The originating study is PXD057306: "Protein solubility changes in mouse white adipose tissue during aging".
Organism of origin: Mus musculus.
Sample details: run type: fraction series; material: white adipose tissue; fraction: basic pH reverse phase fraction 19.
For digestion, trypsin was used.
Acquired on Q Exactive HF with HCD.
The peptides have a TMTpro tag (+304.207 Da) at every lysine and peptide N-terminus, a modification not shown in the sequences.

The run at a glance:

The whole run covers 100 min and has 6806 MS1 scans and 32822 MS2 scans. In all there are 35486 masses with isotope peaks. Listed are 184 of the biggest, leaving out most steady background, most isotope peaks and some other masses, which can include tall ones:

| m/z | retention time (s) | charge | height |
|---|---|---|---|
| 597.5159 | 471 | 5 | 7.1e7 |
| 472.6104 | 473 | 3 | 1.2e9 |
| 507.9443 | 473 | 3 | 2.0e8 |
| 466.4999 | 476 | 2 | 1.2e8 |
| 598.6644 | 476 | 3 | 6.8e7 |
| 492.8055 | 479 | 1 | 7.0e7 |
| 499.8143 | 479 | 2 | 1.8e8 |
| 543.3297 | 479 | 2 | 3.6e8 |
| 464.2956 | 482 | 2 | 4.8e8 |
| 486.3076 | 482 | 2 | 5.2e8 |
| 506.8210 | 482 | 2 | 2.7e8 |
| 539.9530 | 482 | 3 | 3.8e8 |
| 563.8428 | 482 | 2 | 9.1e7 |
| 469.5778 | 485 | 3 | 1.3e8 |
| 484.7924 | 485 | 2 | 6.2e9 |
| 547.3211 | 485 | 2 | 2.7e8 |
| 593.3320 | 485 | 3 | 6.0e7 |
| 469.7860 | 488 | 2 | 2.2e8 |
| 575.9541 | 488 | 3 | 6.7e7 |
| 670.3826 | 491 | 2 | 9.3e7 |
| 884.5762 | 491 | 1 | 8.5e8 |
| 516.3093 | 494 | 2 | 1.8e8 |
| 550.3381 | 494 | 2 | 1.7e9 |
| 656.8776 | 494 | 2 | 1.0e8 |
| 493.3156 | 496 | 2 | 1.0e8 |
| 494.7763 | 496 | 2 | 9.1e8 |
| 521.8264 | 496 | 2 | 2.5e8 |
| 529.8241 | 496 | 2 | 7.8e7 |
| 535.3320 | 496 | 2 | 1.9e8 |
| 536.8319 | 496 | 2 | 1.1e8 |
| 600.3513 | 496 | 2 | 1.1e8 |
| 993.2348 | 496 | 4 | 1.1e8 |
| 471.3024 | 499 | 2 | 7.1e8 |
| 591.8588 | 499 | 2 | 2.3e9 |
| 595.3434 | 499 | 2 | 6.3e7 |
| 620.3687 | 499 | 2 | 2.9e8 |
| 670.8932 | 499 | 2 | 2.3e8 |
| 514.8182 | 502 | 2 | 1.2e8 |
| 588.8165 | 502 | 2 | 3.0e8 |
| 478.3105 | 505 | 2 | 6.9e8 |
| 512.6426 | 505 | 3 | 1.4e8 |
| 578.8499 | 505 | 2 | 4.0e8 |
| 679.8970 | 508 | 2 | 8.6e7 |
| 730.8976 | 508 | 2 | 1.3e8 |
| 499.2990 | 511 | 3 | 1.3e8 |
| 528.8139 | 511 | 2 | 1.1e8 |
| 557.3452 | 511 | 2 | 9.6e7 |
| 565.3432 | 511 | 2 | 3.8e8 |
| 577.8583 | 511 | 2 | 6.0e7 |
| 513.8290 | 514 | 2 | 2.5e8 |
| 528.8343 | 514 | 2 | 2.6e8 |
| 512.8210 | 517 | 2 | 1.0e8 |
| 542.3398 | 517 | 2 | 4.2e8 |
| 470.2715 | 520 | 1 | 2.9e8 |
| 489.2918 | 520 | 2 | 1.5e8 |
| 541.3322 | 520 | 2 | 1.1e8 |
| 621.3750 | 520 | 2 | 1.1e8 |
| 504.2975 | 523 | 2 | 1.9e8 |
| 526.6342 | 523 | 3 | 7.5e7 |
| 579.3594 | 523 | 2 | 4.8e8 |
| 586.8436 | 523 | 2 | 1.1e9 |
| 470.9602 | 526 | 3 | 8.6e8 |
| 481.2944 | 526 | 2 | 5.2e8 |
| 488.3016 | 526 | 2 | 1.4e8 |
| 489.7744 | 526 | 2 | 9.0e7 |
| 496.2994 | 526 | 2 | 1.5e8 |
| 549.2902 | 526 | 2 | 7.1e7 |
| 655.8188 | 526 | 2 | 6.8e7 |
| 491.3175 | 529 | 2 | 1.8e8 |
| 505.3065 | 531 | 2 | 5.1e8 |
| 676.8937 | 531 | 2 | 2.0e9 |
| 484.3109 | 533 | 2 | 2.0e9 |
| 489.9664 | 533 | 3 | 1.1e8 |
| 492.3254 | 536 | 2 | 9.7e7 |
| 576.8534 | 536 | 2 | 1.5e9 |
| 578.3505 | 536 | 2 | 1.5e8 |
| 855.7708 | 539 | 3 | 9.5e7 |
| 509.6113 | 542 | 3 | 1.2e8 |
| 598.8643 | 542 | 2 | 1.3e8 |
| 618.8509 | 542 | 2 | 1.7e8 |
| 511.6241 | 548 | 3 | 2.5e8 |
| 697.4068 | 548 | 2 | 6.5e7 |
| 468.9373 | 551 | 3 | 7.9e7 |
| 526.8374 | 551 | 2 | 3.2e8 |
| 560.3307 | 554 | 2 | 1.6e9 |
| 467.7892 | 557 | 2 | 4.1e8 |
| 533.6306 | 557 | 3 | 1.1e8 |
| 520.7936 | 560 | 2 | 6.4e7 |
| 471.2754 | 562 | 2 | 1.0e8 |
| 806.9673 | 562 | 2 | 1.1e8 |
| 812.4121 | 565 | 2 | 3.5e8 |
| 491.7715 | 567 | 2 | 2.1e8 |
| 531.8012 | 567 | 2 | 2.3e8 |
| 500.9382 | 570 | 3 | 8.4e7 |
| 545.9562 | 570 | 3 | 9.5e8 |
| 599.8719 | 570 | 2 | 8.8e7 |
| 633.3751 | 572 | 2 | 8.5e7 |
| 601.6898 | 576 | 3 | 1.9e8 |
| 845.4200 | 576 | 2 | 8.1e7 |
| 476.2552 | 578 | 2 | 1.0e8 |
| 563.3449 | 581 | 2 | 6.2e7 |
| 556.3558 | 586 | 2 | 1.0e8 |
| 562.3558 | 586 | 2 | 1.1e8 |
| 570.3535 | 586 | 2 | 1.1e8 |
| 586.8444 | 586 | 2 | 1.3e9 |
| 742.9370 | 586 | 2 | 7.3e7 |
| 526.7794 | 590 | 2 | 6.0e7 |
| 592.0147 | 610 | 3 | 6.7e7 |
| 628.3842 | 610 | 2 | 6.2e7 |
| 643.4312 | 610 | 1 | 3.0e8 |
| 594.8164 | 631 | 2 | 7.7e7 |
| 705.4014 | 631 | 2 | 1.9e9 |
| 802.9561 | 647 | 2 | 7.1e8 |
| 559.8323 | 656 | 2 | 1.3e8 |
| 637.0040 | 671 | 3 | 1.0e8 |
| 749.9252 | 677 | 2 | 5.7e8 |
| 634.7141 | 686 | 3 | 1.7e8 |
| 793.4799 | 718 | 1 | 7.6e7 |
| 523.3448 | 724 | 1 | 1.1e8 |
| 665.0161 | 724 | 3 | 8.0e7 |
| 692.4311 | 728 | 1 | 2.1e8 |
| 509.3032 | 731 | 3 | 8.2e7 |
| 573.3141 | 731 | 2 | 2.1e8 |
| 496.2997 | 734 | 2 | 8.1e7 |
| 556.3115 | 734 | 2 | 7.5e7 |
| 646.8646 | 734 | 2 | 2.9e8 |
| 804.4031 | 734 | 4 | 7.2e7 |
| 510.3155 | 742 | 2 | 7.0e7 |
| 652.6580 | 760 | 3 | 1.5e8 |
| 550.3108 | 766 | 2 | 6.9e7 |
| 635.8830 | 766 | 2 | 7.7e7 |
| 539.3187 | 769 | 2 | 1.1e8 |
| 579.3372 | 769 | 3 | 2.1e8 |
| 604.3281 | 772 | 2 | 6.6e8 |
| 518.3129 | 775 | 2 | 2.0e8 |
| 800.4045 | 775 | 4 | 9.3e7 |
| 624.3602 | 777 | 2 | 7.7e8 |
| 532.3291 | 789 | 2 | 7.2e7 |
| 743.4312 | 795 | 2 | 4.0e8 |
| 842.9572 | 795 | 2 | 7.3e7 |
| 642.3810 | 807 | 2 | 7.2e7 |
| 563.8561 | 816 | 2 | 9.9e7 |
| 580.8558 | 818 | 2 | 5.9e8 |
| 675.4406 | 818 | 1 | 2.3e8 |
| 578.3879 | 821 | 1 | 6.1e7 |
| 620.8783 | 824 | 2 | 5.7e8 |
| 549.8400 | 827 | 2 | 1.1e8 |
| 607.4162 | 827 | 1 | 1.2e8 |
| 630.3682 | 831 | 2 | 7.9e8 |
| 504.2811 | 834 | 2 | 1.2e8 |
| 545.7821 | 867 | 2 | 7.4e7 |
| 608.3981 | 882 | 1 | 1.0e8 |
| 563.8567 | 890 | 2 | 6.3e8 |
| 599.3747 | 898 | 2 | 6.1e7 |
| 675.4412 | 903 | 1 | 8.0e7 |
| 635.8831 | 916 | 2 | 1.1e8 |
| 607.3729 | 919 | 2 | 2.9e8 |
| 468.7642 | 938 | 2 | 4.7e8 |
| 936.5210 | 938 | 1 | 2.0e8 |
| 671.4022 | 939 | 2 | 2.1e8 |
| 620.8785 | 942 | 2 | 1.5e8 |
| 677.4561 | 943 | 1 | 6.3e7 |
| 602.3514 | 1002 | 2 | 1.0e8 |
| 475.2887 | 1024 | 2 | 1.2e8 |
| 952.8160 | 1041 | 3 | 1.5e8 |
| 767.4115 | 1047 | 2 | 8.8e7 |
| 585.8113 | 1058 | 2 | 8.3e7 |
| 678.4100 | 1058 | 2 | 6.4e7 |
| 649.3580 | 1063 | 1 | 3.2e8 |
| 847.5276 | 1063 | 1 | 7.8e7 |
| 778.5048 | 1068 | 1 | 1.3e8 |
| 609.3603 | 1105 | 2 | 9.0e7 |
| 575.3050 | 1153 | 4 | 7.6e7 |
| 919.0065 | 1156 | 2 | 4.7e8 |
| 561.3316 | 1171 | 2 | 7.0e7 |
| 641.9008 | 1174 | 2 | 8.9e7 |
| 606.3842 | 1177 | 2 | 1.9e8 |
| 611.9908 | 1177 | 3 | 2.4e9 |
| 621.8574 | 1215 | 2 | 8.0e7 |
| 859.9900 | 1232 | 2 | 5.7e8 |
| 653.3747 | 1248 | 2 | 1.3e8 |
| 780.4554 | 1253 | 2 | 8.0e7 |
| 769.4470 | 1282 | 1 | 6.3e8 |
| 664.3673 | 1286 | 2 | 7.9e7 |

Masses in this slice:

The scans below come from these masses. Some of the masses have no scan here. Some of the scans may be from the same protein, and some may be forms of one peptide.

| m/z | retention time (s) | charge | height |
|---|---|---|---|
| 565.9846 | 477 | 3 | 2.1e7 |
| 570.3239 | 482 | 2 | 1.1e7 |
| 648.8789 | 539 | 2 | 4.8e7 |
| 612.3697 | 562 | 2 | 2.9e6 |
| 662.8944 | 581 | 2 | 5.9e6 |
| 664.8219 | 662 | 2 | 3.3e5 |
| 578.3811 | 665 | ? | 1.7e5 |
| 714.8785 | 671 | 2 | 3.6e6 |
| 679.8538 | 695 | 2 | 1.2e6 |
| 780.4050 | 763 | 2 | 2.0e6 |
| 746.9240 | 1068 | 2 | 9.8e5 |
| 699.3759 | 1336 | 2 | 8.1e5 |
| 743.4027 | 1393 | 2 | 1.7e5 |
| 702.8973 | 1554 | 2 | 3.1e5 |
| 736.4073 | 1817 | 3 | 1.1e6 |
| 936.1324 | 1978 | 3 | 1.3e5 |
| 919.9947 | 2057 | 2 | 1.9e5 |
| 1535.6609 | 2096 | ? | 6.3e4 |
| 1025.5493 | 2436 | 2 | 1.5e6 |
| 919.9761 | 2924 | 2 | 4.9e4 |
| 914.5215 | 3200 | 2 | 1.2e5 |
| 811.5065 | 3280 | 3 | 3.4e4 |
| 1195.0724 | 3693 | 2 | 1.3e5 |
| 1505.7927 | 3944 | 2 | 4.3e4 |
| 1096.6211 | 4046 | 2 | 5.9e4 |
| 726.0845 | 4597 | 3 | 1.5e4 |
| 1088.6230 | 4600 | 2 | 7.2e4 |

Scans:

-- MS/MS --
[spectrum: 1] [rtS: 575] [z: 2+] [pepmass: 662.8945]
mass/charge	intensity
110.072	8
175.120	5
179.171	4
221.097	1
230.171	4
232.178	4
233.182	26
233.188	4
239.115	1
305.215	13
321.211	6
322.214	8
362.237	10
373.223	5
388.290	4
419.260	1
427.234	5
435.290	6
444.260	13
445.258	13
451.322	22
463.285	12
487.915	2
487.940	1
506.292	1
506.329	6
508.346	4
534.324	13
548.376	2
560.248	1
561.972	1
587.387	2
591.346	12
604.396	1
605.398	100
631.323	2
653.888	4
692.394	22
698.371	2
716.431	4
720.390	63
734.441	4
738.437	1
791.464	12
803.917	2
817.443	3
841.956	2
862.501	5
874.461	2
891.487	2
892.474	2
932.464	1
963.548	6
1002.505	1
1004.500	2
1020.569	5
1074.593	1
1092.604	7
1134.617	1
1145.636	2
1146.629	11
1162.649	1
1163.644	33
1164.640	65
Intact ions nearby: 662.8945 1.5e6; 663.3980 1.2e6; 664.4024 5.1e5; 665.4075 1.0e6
Candidate sequences:
1. GTAGEPGK	99%
From: Collagen alpha-1(I) chain (Col1a1, P11087)
Fragment annotation: 305.215 is intact tag; 362.237 is b1; 435.290 is a2; 451.322 is y1; 463.285 is b2; 506.329 is a3; 508.346 is y2; 534.324 is b3; 587.387 is y3-18; 591.346 is b4; 605.398 is y3; 653.888 is precursor-18^2; 692.394 is a5; 716.431 is y4-18; 720.390 is b5; 734.441 is y4; 791.464 is y5; 817.443 is b6; 862.501 is y6; 874.461 is b7; 963.548 is y7

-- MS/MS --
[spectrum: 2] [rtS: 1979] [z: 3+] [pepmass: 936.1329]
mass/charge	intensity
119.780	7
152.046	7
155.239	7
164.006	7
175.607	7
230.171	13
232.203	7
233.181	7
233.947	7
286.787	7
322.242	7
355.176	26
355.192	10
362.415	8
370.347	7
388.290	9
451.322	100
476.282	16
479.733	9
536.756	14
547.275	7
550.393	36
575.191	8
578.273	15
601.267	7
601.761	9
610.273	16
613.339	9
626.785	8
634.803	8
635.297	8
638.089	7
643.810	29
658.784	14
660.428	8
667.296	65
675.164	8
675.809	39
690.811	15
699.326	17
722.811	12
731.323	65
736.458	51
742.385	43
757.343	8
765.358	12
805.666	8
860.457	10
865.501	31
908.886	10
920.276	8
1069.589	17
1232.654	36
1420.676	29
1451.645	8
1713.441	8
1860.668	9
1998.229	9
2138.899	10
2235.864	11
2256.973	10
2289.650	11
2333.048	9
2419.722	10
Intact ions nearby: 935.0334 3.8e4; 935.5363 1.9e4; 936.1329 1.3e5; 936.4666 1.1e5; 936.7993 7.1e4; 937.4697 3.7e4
Candidate sequences:
1. GNHETDNM[Oxidation]NQIYGFEGEVK	99%
From: Serine/threonine-protein phosphatase 5 (Ppp5c, Q60676)
Fragment annotation: 451.322 is y1; 476.282 is b2; 479.733 is b6^2; 536.756 is b7^2; 550.393 is y2; 601.267 is b8-18^2; 601.761 is b8-17^2; 610.273 is b8^2; 613.339 is b3; 658.784 is b9-17^2; 667.296 is b9^2; 722.811 is b10-17^2; 731.323 is b10^2; 736.458 is y4; 742.385 is b4; 865.501 is y5; 1069.589 is y7; 1232.654 is y8; 2256.973 is b17

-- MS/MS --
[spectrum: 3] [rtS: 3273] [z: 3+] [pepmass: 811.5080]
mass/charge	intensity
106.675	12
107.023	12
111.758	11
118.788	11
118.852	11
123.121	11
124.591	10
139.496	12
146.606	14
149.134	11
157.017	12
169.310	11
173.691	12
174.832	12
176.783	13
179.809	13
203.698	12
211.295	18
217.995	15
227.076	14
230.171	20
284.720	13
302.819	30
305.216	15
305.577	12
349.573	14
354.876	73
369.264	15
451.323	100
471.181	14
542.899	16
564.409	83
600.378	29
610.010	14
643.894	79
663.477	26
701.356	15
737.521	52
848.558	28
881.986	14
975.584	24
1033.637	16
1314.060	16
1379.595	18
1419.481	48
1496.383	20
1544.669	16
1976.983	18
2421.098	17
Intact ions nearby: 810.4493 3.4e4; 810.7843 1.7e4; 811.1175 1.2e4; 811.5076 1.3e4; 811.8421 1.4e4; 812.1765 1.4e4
Candidate sequences:
1. KPFAFSLGQGQVIK	99%
From: Peptidyl-prolyl cis-trans isomerase FKBP5 (Fkbp5, Q64378)
Fragment annotation: 305.216 is intact tag; 369.264 is b1^2; 451.323 is y1; 564.409 is y2; 600.378 is b5^2; 643.894 is b6^2; 663.477 is y3; 737.521 is b1; 848.558 is y5; 1033.637 is y7

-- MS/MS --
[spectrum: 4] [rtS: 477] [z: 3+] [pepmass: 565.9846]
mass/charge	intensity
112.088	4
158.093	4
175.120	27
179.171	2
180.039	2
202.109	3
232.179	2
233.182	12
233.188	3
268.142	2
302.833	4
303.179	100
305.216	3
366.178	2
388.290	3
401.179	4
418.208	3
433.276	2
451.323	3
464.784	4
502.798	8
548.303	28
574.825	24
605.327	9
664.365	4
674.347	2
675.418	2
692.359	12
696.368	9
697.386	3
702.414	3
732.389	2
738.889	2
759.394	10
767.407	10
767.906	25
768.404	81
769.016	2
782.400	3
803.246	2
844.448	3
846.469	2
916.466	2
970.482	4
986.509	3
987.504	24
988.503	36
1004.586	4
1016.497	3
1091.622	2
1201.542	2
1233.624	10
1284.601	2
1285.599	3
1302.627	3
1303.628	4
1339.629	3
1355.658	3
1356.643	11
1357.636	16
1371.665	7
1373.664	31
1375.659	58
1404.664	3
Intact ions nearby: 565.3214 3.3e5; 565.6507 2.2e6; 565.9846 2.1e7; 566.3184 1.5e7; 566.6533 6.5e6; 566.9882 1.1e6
Candidate sequences:
1. GADGSPGKDGAR	99%
From: Collagen alpha-1(I) chain (Col1a1, P11087)
Fragment annotation: 112.088 is immonium R-17; 158.093 is y1-17; 175.120 is y1; 303.179 is y3; 305.216 is intact tag; 401.179 is y4-17; 418.208 is y4; 433.276 is b2; 502.798 is y7^2; 548.303 is b3; 574.825 is y9^2; 605.327 is b4; 664.365 is a5; 674.347 is b5-18; 692.359 is b5; 697.386 is b9^2; 702.414 is int(PGKD); 1004.586 is y7; 1091.622 is y8

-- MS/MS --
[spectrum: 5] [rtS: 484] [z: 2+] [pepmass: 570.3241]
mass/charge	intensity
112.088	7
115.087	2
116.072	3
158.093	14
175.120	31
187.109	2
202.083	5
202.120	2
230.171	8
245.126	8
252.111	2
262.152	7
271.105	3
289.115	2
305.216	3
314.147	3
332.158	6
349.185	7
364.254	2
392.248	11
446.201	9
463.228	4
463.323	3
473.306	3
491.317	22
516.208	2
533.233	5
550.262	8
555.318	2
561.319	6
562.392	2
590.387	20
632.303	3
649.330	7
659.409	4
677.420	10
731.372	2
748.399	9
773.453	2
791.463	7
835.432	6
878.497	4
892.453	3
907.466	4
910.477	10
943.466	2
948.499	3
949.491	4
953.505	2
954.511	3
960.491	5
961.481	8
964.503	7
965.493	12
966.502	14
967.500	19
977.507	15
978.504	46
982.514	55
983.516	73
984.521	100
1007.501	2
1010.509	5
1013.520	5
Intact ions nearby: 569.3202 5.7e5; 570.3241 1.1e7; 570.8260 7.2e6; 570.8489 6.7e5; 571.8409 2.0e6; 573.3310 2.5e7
Candidate sequences:
1. SVVSNSSR	99%
From: Flavin-containing monooxygenase 1 (Fmo1, P50285)
Fragment annotation: 112.088 is immonium R-17; 158.093 is y1-17; 175.120 is y1; 245.126 is y2-17; 262.152 is y2; 271.105 is int(SNS-18); 289.115 is int(SNS); 305.216 is intact tag; 332.158 is y3-17; 349.185 is y3; 364.254 is a1; 392.248 is b1; 446.201 is y4-17; 463.228 is y4; 463.323 is a2; 473.306 is b2-18; 491.317 is b2; 533.233 is y5-17; 550.262 is y5; 561.319 is precursor-18^2; 562.392 is a3; 590.387 is b3; 632.303 is y6-17; 649.330 is y6; 659.409 is b4-18; 677.420 is b4; 731.372 is y7-17; 748.399 is y7; 773.453 is b5-18; 791.463 is b5; 878.497 is b6; 948.499 is b7-17

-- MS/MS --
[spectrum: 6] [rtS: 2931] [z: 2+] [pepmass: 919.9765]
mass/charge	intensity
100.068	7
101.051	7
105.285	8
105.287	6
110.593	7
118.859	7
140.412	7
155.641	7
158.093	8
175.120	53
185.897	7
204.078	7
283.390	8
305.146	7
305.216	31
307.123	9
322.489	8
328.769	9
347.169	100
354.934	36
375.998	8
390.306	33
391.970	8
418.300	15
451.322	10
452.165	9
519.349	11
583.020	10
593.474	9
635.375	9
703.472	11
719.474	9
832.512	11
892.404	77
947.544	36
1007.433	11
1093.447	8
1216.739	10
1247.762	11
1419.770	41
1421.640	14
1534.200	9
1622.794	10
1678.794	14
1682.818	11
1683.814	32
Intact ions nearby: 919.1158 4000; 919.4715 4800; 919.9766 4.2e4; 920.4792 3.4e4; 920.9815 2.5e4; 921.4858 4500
Candidate sequences:
1. ITALEDISTEDGDR	99%
From: Centromere/kinetochore protein zw10 homolog (Zw10, O54692)
Fragment annotation: 158.093 is y1-17; 175.120 is y1; 305.216 is intact tag; 347.169 is y3; 390.306 is a1; 418.300 is b1; 519.349 is b2; 703.472 is b4; 832.512 is b5; 892.404 is y8; 947.544 is b6; 1007.433 is y9; 1421.640 is y13

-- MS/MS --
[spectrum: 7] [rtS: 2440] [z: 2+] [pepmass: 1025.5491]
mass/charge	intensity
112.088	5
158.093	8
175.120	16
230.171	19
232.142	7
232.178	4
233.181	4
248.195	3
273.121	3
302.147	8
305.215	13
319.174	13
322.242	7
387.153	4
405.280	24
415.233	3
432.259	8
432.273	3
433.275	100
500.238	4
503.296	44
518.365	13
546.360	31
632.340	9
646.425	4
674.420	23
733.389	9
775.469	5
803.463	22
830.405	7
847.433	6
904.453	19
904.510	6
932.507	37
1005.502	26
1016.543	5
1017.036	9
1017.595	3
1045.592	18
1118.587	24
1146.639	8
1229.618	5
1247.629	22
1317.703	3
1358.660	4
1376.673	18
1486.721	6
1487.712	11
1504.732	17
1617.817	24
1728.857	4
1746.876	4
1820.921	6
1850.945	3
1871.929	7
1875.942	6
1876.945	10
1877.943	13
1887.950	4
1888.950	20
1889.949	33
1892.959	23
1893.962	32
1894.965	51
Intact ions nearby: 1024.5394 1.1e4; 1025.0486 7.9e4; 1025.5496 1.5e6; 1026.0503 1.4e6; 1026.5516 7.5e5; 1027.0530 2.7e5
Candidate sequences:
1. QIQEEITGNTEALSGR	99%
From: Alpha-parvin (Parva, Q9EPC1)
Fragment annotation: 112.088 is immonium R-17; 158.093 is y1-17; 175.120 is y1; 232.142 is y2; 273.121 is int(TGN); 302.147 is y3-17; 305.215 is intact tag; 319.174 is y3; 387.153 is int(QEE); 405.280 is a1; 415.233 is y4-17; 432.259 is y4; 433.275 is b1; 500.238 is int(IQEE); 503.296 is y5; 518.365 is a2; 546.360 is b2; 632.340 is y6; 646.425 is a3; 674.420 is b3; 733.389 is y7; 775.469 is a4; 803.463 is b4; 830.405 is y8-17; 847.433 is y8; 904.453 is y9; 904.510 is a5; 932.507 is b5; 1005.502 is y10; 1016.543 is precursor-18^2; 1017.036 is precursor-17^2; 1017.595 is a6; 1045.592 is b6; 1118.587 is y11; 1146.639 is b7; 1229.618 is y12-18; 1247.629 is y12; 1317.703 is b9; 1358.660 is y13-18; 1376.673 is y13; 1486.721 is y14-18; 1487.712 is y14-17; 1504.732 is y14; 1617.817 is y15

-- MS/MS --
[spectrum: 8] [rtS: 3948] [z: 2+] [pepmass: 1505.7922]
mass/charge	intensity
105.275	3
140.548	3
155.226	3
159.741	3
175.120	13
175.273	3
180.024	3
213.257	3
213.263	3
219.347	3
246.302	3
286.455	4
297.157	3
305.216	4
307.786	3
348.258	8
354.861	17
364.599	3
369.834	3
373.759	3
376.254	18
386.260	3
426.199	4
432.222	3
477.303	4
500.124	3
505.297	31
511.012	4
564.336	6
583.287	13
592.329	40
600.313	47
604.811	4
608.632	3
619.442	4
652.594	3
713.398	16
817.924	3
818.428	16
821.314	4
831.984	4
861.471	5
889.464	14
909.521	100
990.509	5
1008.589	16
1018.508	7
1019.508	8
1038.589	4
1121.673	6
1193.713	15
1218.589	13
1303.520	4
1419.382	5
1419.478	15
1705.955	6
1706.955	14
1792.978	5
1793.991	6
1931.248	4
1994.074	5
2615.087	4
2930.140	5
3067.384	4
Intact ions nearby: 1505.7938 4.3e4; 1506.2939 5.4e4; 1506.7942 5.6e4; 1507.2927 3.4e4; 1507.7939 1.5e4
Candidate sequences:
1. AESPEAEAESPLSSEALVPVLPAQER	99%
From: Peptidase inhibitor 16 (Pi16, Q9ET66)
Fragment annotation: 175.120 is y1; 297.157 is int(PAQ); 305.216 is intact tag; 348.258 is a1; 376.254 is b1; 426.199 is int(PAQE); 432.222 is y3; 477.303 is a2; 505.297 is b2; 564.336 is a3; 583.287 is y5-17; 592.329 is b3; 600.313 is y5; 713.398 is y6; 818.428 is b5; 861.471 is a6; 889.464 is b6; 909.521 is y8; 990.509 is a7; 1008.589 is y9; 1018.508 is b7; 1019.508 is b7+i; 1121.673 is y10; 1218.589 is b9; 1705.955 is y16; 1792.978 is y17; 1793.991 is y17+i

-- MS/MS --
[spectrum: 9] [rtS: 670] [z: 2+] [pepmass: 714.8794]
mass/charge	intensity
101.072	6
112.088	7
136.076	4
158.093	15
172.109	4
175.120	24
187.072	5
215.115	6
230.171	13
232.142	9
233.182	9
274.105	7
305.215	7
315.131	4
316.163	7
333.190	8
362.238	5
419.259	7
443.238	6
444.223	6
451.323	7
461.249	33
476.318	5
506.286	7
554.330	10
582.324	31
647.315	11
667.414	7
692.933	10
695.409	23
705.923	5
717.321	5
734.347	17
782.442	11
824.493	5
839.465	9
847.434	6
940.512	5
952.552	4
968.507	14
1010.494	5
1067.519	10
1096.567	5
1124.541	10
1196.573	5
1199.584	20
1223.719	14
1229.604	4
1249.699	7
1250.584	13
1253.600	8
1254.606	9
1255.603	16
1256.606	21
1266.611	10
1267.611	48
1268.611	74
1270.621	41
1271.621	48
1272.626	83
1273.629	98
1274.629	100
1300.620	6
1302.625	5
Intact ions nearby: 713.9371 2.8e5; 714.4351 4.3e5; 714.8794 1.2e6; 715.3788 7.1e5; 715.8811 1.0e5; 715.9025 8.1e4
Candidate sequences:
1. GGYISGEQTGR	99%
From: Peroxisomal acyl-coenzyme A oxidase 3 (Acox3, Q9EPL9)
Fragment annotation: 101.072 is immonium Q; 112.088 is immonium R-17; 136.076 is immonium Y; 158.093 is y1-17; 175.120 is y1; 215.115 is y2-17; 232.142 is y2; 274.105 is int(SGE); 305.215 is intact tag; 315.131 is int(GEQ); 316.163 is y3-17; 333.190 is y3; 362.238 is b1; 419.259 is b2; 443.238 is y4-18; 444.223 is y4-17; 461.249 is y4; 554.330 is a3; 582.324 is b3; 647.315 is y6; 667.414 is a4; 695.409 is b4; 717.321 is y7-17; 734.347 is y7; 782.442 is b5; 839.465 is b6; 847.434 is y8; 940.512 is a7; 968.507 is b7; 1010.494 is y9; 1067.519 is y10; 1096.567 is b8

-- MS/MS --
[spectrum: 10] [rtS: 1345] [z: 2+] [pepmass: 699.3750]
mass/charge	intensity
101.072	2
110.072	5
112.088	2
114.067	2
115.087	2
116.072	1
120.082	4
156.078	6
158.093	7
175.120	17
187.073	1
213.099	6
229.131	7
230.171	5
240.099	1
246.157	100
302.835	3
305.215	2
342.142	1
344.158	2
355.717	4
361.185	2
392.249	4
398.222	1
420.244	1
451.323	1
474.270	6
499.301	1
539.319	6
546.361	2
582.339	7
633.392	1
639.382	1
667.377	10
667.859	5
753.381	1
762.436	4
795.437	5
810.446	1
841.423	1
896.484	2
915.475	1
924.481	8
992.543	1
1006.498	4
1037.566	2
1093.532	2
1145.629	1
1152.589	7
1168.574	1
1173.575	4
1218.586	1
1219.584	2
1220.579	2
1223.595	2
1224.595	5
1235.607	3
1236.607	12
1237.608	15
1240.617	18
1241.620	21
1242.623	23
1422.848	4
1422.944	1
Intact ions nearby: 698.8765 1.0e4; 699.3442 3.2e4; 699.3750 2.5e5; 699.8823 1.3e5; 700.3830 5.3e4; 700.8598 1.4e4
Candidate sequences:
1. SFQQELDAR	99%
From: Translin-associated protein X (Tsnax, Q9QZE7)
Fragment annotation: 101.072 is immonium Q; 112.088 is immonium R-17; 120.082 is immonium F; 158.093 is y1-17; 175.120 is y1; 187.073 is int(DA); 229.131 is y2-17; 246.157 is y2; 305.215 is intact tag; 344.158 is y3-17; 361.185 is y3; 392.249 is b1; 474.270 is y4; 539.319 is b2; 639.382 is a3; 667.377 is b3; 795.437 is b4; 841.423 is y7-18; 896.484 is a5; 924.481 is b5; 1006.498 is y8; 1037.566 is b6; 1152.589 is b7

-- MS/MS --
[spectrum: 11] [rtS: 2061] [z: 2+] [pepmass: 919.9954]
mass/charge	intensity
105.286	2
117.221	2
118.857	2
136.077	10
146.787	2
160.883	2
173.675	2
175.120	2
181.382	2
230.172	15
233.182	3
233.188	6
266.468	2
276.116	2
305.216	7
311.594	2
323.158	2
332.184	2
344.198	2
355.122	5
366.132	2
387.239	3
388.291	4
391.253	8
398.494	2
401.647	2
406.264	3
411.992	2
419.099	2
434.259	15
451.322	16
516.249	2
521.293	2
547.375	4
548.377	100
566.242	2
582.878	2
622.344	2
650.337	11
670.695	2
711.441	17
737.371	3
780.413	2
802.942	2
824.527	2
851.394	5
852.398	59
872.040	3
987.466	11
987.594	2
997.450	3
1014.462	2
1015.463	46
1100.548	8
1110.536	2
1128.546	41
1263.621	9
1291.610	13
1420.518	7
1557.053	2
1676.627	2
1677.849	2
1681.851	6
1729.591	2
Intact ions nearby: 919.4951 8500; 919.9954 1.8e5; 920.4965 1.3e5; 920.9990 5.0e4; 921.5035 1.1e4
Candidate sequences:
1. ESESDYLYPK	99%
From: Urokinase-type plasminogen activator (Plau, P06869)
Fragment annotation: 136.077 is immonium Y; 305.216 is intact tag; 366.132 is int(SDY); 406.264 is a1; 434.259 is b1; 451.322 is y1; 521.293 is b2; 548.377 is y2; 622.344 is a3; 650.337 is b3; 711.441 is y3; 737.371 is b4; 824.527 is y4; 852.398 is b5; 987.466 is a6; 987.594 is y5; 997.450 is b6-18; 1015.463 is b6; 1100.548 is a7; 1110.536 is b7-18; 1128.546 is b7; 1263.621 is a8; 1291.610 is b8

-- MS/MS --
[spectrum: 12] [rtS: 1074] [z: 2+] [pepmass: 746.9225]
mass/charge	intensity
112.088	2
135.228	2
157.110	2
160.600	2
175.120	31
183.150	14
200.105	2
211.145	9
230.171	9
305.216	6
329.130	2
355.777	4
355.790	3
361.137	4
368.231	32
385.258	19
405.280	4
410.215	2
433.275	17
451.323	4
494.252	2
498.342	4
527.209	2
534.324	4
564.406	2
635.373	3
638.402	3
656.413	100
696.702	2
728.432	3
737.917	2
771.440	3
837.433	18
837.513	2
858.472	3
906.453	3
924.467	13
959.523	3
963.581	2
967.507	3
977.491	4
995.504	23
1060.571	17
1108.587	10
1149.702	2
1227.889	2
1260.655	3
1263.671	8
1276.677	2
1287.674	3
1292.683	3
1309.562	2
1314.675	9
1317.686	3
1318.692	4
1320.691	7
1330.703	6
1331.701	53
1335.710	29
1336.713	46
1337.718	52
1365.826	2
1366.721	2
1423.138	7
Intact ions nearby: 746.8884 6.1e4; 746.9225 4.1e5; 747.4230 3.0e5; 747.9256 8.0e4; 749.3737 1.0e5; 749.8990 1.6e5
Candidate sequences:
1. QTTSDSAIPIR	99%
From: Acetyl-CoA carboxylase 2 (Acacb, E9Q4Z2)
Fragment annotation: 112.088 is immonium R-17; 157.110 is y1-18; 175.120 is y1; 183.150 is int(IP-28); 211.145 is int(IP); 305.216 is intact tag; 361.137 is int(SDSA); 368.231 is y3-17; 385.258 is y3; 405.280 is a1; 433.275 is b1; 498.342 is y4; 534.324 is b2; 635.373 is b3; 638.402 is y6-18; 656.413 is y6; 737.917 is precursor-18^2; 771.440 is y7; 837.433 is b5; 858.472 is y8; 906.453 is b6-18; 924.467 is b6; 959.523 is y9; 967.507 is a7; 977.491 is b7-18; 995.504 is b7; 1060.571 is y10; 1108.587 is b8

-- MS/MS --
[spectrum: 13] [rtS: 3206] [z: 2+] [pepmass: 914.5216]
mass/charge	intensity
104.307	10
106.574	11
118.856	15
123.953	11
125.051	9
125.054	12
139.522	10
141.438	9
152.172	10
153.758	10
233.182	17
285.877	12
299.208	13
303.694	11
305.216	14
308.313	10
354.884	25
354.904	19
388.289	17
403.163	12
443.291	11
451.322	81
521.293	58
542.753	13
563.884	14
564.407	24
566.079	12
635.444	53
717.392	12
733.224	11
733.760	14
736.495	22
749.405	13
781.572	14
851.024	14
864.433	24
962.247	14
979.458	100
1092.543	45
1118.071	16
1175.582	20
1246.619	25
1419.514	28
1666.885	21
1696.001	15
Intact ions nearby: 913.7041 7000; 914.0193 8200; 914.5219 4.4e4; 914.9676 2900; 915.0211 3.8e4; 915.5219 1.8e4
Candidate sequences:
1. TDLDDDITALK	99%
From: Parafibromin (Cdc73, Q8JZM7)
Fragment annotation: 305.216 is intact tag; 451.322 is y1; 521.293 is b2; 564.407 is y2; 635.444 is y3; 736.495 is y4; 749.405 is b4; 864.433 is b5; 979.458 is b6; 1092.543 is b7; 1175.582 is b8-18; 1246.619 is b9-18

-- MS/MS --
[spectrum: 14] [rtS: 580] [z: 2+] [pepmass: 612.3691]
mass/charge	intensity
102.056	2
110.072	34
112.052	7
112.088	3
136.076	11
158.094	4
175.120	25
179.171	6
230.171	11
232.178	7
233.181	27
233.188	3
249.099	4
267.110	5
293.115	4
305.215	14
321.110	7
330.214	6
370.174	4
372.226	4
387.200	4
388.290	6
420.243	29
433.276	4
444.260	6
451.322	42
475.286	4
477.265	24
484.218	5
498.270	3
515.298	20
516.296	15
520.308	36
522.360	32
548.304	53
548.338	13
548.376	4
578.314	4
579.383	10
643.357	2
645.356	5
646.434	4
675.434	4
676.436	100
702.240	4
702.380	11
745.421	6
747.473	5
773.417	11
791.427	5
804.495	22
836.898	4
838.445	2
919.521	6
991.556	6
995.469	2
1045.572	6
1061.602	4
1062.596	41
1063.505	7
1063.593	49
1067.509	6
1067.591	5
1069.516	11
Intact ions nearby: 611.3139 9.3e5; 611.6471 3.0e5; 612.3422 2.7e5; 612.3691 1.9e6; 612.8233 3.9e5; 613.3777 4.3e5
Candidate sequences:
1. DGAPGAK	99%
From: Collagen alpha-1(I) chain (Col1a1, P11087)
Fragment annotation: 305.215 is intact tag; 420.243 is b1; 451.322 is y1; 477.265 is b2; 520.308 is a3; 522.360 is y2; 548.304 is b3; 579.383 is y3; 645.356 is b4; 676.436 is y4; 702.380 is b5; 745.421 is a6; 747.473 is y5; 773.417 is b6; 804.495 is y6

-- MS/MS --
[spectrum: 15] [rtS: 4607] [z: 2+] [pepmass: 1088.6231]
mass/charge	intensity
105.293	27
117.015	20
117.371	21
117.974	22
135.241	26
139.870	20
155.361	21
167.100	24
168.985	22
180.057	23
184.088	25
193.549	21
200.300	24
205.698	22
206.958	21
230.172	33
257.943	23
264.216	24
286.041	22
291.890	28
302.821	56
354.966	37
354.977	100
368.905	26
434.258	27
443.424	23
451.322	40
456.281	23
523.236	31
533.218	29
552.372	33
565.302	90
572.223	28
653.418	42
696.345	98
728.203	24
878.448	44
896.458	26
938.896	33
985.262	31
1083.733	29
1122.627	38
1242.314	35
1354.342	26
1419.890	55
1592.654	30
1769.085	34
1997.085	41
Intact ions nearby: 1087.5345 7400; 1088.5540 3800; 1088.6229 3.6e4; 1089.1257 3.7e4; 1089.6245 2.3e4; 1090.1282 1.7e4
Candidate sequences:
1. EMMLSIINSSITTK	99%
From: T-complex protein 1 subunit gamma (Cct3, P80318)
Fragment annotation: 434.258 is b1; 451.322 is y1; 552.372 is y2; 565.302 is b2; 653.418 is y3; 696.345 is b3; 878.448 is b5-18; 896.458 is b5; 1122.627 is b7

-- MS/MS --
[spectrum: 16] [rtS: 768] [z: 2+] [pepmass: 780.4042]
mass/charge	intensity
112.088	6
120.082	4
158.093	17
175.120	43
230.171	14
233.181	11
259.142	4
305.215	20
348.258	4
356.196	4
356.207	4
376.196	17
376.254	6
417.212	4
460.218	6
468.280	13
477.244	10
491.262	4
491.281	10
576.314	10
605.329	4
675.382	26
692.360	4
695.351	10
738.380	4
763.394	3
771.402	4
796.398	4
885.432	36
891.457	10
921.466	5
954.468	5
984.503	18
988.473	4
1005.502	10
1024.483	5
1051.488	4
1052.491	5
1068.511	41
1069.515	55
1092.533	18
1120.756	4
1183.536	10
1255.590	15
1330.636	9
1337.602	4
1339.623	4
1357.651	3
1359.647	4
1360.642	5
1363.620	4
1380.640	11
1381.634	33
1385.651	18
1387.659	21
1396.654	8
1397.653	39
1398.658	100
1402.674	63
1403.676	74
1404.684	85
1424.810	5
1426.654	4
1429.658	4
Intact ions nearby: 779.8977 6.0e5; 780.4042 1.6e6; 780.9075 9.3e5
Candidate sequences:
1. YSNSEVVTGSGR	90%
From: Cytoplasmic FMR1-interacting protein 1 (Cyfip1, Q7TMB8)
Fragment annotation: 112.088 is immonium R-17; 158.093 is y1-17; 175.120 is y1; 305.215 is intact tag; 376.196 is y4; 460.218 is y5-17; 468.280 is b1; 477.244 is y5; 576.314 is y6; 675.382 is y7; 738.380 is b4-18; 771.402 is precursor-18^2; 885.432 is b5; 891.457 is y9; 984.503 is b6; 988.473 is y10-17; 1005.502 is y10; 1092.533 is y11
Apparently also in the isolation window: ADNSATGFGTGTR (2+, m/z 779.90): 491.262 is y5; 491.281 is b2; 605.329 is b3; 692.360 is b4; 695.351 is y7; 763.394 is b5; 796.398 is y8; 921.466 is b7; 954.468 is y10; 1068.511 is y11; 1183.536 is y12

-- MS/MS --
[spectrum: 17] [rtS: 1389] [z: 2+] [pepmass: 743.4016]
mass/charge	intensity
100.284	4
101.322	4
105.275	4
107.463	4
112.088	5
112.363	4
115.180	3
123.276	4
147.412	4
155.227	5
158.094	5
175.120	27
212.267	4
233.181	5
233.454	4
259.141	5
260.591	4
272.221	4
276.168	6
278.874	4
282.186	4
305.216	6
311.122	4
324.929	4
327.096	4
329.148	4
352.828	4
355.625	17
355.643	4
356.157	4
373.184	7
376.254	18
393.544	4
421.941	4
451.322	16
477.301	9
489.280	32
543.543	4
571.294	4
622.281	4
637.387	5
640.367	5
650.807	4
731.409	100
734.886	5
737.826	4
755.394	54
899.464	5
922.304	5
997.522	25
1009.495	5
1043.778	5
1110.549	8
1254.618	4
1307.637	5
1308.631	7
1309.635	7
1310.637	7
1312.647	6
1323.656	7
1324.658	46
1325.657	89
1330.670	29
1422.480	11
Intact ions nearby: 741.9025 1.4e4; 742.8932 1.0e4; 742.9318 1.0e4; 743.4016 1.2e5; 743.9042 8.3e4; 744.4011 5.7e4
Candidate sequences:
1. ATYDIEVNTR	99%
From: Flotillin-1 (Flot1, O08917)
Fragment annotation: 112.088 is immonium R-17; 158.094 is y1-17; 175.120 is y1; 259.141 is y2-17; 276.168 is y2; 305.216 is intact tag; 373.184 is y3-17; 376.254 is b1; 477.301 is b2; 489.280 is y4; 640.367 is b3; 731.409 is y6; 734.886 is precursor-17^2; 755.394 is b4; 997.522 is b6; 1009.495 is y8; 1110.549 is y9

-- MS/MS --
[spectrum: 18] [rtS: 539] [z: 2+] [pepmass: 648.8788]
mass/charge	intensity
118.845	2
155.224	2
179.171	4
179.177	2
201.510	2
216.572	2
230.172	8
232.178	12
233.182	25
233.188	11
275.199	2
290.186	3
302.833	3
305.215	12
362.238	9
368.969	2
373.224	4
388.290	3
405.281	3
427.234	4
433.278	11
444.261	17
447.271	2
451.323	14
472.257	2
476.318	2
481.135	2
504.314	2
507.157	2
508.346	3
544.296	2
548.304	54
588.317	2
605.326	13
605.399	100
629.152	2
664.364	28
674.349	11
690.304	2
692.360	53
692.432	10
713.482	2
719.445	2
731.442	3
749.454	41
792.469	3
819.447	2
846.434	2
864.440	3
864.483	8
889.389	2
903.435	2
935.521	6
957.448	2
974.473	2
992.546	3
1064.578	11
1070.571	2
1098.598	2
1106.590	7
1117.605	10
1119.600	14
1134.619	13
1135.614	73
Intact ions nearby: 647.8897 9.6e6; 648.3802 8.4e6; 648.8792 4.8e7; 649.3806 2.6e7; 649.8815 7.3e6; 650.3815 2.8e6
Compared with scan 4, this peptide measures about 399.19 Da lighter. Shared peaks include scan 4's b2, b3, b4 and b5. Shifted by that mass: scan 4's y7 to 605.399 (y3 here), y8 to 692.432 (y4 here).
Candidate sequences:
1. GADGSPGK	99%
From: Collagen alpha-1(I) chain (Col1a1, P11087)
Fragment annotation: 305.215 is intact tag; 362.238 is b1; 405.281 is a2; 433.278 is b2; 451.323 is y1; 508.346 is y2; 548.304 is b3; 605.326 is b4; 605.399 is y3; 664.364 is a5; 674.349 is b5-18; 692.360 is b5; 692.432 is y4; 731.442 is y5-18; 749.454 is y5; 846.434 is b7; 864.483 is y6; 935.521 is y7

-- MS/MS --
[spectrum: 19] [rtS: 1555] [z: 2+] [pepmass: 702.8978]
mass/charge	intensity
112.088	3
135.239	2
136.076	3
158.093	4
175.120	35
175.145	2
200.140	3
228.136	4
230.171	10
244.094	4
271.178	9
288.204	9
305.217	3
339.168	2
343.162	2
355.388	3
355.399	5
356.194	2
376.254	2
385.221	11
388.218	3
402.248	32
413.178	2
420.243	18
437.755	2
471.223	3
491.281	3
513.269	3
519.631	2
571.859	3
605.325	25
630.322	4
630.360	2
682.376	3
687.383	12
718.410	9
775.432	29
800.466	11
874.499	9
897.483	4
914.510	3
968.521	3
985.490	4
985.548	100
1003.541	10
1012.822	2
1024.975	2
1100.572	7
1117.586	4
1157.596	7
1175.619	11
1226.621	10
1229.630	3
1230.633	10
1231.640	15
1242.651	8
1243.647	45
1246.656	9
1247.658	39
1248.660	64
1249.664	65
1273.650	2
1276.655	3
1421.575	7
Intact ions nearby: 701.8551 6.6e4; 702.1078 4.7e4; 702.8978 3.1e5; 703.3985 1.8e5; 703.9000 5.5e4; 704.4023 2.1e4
Candidate sequences:
1. DANLGVENLR	99%
From: Acetyl-CoA carboxylase 2 (Acacb, E9Q4Z2)
Fragment annotation: 112.088 is immonium R-17; 158.093 is y1-17; 175.120 is y1; 200.140 is int(NL-28); 228.136 is int(NL); 244.094 is int(EN); 271.178 is y2-17; 288.204 is y2; 305.217 is intact tag; 343.162 is int(VEN); 356.194 is int(ANLG); 385.221 is y3-17; 402.248 is y3; 420.243 is b1; 491.281 is b2; 605.325 is b3; 630.360 is y5; 687.383 is y6; 718.410 is b4; 775.432 is b5; 800.466 is y7; 874.499 is b6; 897.483 is y8-17; 914.510 is y8; 968.521 is y9-17; 985.548 is y9; 1003.541 is b7; 1117.586 is b8

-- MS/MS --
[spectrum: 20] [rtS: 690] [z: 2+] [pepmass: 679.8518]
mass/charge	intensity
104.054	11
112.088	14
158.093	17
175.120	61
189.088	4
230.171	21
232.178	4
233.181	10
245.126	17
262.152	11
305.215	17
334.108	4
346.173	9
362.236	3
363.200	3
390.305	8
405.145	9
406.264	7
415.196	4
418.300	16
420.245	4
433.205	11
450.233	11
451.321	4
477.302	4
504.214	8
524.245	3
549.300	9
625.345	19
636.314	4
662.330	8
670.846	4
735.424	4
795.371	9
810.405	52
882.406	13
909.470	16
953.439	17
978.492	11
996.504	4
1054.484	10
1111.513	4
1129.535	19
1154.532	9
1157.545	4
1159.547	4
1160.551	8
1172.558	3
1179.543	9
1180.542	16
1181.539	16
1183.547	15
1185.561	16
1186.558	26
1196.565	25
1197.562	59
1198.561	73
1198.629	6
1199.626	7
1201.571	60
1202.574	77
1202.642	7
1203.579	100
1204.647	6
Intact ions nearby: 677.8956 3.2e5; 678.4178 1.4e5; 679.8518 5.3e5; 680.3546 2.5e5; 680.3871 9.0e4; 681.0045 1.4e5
Candidate sequences:
1. TASDMVSTSR	99%
From: 26S proteasome non-ATPase regulatory subunit 12 (Psmd12, Q9D8W5)
Fragment annotation: 104.054 is immonium M; 112.088 is immonium R-17; 158.093 is y1-17; 175.120 is y1; 245.126 is y2-17; 262.152 is y2; 305.215 is intact tag; 334.108 is int(SDM); 346.173 is y3-17; 363.200 is y3; 405.145 is int(ASDM); 406.264 is b1; 433.205 is y4-17; 450.233 is y4; 477.302 is b2; 549.300 is y5; 662.330 is y6-18; 670.846 is precursor-18^2; 795.371 is y7; 810.405 is b5; 882.406 is y8; 909.470 is b6; 953.439 is y9; 978.492 is b7-18; 996.504 is b7

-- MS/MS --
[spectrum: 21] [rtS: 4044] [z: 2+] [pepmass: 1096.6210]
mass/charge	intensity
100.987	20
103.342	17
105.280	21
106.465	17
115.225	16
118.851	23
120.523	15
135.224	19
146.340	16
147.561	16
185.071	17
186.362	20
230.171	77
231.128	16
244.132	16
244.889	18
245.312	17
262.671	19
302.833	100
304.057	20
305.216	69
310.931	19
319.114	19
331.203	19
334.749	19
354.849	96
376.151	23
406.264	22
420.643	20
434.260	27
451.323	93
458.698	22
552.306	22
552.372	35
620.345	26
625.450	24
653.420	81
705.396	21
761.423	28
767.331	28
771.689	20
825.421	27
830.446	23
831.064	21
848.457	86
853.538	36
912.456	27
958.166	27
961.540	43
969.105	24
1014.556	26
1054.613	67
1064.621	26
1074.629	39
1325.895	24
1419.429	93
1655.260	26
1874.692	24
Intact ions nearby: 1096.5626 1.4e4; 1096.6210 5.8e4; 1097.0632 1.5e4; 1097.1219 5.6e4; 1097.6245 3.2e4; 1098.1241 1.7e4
Relative to scan 15, this peptide measures about 16.00 Da heavier. Shared peaks include that scan's b1, y1, y2 and y3. Moved by the same mass: that scan's b5 to 912.456.
Candidate sequences:
1. EMM[Oxidation]LSIINSSITTK	55%
2. EM[Oxidation]MLSIINSSITTK	40%
The fragments leave the site open.
From: T-complex protein 1 subunit gamma (Cct3, P80318)
Fragment annotation, assuming the first: 305.216 is intact tag; 406.264 is a1; 434.260 is b1; 451.323 is y1; 552.372 is y2; 653.420 is y3; 761.423 is b4-64; 825.421 is b4; 848.457 is b5-64; 853.538 is y5; 912.456 is b5; 961.540 is b6-64; 1054.613 is y7; 1064.621 is precursor-64^2; 1074.629 is b7-64

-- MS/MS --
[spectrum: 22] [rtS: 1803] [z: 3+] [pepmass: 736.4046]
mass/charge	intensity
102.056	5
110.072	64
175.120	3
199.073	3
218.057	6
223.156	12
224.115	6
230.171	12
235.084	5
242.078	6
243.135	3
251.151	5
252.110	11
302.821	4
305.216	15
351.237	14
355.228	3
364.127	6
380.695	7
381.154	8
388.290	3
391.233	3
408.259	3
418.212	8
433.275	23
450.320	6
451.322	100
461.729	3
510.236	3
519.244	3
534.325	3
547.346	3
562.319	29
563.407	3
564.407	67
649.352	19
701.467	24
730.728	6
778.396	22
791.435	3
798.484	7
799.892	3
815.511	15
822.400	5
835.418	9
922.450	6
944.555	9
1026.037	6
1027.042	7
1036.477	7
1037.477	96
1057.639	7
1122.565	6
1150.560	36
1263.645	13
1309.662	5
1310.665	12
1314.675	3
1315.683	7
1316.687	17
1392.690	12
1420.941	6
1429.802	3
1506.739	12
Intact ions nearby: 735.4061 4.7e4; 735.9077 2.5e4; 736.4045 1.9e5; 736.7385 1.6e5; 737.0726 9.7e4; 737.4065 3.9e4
Candidate sequences:
1. QESEGSDLLENHIK	99%
From: Intermembrane lipid transfer protein VPS13C (Vps13c, Q8BX70)
Fragment annotation: 102.056 is immonium E; 110.072 is immonium H; 223.156 is int(HI-28); 224.115 is int(NH-28); 243.135 is int(LE); 251.151 is int(HI); 252.110 is int(NH); 305.216 is intact tag; 351.237 is y3^2; 381.154 is int(ENH); 408.259 is y4^2; 433.275 is b1; 451.322 is y1; 534.325 is a2; 562.319 is b2; 564.407 is y2; 649.352 is b3; 701.467 is y3; 730.728 is precursor-17^3; 778.396 is b4; 798.484 is y4-17; 815.511 is y4; 822.400 is b12^2; 835.418 is b5; 922.450 is b6; 944.555 is y5; 1037.477 is b7; 1057.639 is y6; 1122.565 is a8; 1150.560 is b8; 1263.645 is b9; 1392.690 is b10; 1429.802 is y10; 1506.739 is b11

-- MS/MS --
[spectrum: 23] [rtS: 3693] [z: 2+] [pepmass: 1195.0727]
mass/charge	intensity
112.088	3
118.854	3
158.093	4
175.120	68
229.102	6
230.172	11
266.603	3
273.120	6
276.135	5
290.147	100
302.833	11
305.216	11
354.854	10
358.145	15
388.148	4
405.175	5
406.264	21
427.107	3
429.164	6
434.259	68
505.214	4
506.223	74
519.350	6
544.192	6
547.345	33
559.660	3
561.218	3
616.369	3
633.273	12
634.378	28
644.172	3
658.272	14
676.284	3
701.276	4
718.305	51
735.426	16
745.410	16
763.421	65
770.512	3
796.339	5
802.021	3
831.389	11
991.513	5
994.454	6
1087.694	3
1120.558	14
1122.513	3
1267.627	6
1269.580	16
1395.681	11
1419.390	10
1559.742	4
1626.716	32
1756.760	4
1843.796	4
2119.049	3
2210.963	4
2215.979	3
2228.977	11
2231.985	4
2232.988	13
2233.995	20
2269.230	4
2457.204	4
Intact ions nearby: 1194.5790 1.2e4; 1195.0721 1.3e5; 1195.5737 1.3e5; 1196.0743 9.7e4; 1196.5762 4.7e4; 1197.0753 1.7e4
Candidate sequences:
1. ELSEPMEFQYLPDTDDR	99%
From: Transcription factor p65 (Rela, Q04207)
Fragment annotation: 112.088 is immonium R-17; 158.093 is y1-17; 175.120 is y1; 229.102 is int(PM); 273.120 is y2-17; 276.135 is int(FQ); 290.147 is y2; 305.216 is intact tag; 358.145 is int(EPM); 388.148 is y3-17; 405.175 is y3; 406.264 is a1; 429.164 is int(PDTD); 434.259 is b1; 505.214 is int(PMEF); 506.223 is y4; 519.350 is a2; 544.192 is int(PDTDD); 547.345 is b2; 616.369 is b3-18; 633.273 is int(PMEFQ); 634.378 is b3; 701.276 is y6-17; 718.305 is y6; 735.426 is a4; 745.410 is b4-18; 763.421 is b4; 796.339 is int(PMEFQY); 831.389 is y7; 991.513 is b6; 994.454 is y8; 1120.558 is b7; 1122.513 is y9; 1267.627 is b8; 1269.580 is y10; 1395.681 is b9; 1626.716 is y13

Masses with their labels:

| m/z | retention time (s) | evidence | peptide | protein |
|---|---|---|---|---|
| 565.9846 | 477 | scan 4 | GADGSPGKDGAR | Col1a1 |
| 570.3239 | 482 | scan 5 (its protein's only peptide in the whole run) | SVVSNSSR | Fmo1 (rests on one peptide) |
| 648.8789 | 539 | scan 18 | GADGSPGK | Col1a1 |
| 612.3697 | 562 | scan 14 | DGAPGAK | Col1a1 |
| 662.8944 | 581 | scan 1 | GTAGEPGK | Col1a1 |
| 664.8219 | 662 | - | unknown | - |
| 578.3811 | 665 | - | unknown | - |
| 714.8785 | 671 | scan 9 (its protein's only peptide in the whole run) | GGYISGEQTGR | Acox3 (rests on one peptide) |
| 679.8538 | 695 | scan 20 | TASDMVSTSR | Psmd12 |
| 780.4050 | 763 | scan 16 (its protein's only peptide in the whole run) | YSNSEVVTGSGR | Cyfip1 (rests on one peptide) |
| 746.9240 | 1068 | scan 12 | QTTSDSAIPIR | Acacb |
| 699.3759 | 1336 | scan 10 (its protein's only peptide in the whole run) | SFQQELDAR | Tsnax (rests on one peptide) |
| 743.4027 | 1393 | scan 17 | ATYDIEVNTR | Flot1 |
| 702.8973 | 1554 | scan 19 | DANLGVENLR | Acacb |
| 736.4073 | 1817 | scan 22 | QESEGSDLLENHIK | Vps13c |
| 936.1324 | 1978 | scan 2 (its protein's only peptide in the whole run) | GNHETDNM[Oxidation]NQIYGFEGEVK | Ppp5c (rests on one peptide) |
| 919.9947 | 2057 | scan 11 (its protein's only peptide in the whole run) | ESESDYLYPK | Plau (rests on one peptide) |
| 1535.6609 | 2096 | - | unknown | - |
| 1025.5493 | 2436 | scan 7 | QIQEEITGNTEALSGR | Parva |
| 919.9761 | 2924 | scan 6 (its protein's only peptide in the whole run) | ITALEDISTEDGDR | Zw10 (rests on one peptide) |
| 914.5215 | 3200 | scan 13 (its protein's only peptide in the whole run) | TDLDDDITALK | Cdc73 (rests on one peptide) |
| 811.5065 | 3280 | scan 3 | KPFAFSLGQGQVIK | Fkbp5 |
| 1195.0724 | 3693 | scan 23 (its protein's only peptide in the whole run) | ELSEPMEFQYLPDTDDR | Rela (rests on one peptide) |
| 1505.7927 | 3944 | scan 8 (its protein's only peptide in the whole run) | AESPEAEAESPLSSEALVPVLPAQER | Pi16 (rests on one peptide) |
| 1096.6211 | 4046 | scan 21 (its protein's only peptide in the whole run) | EMM[Oxidation]LSIINSSITTK (site uncertain) | Cct3 (rests on one peptide) |
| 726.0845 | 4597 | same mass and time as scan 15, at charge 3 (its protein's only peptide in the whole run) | EMMLSIINSSITTK | Cct3 (rests on one peptide) |
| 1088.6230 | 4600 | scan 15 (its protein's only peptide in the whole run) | EMMLSIINSSITTK | Cct3 (rests on one peptide) |

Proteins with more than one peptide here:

- Scans 1, 4, 14 and 18: 4 peptides of Collagen alpha-1(I) chain (Col1a1, P11087). These scans cover residues 576-583, 741-752 and 1016-1022 of its 1453 residues.
- Scans 12 and 19: 2 peptides of Acetyl-CoA carboxylase 2 (Acacb, E9Q4Z2). These scans cover residues 1628-1638 and 1890-1899 of its 2448 residues.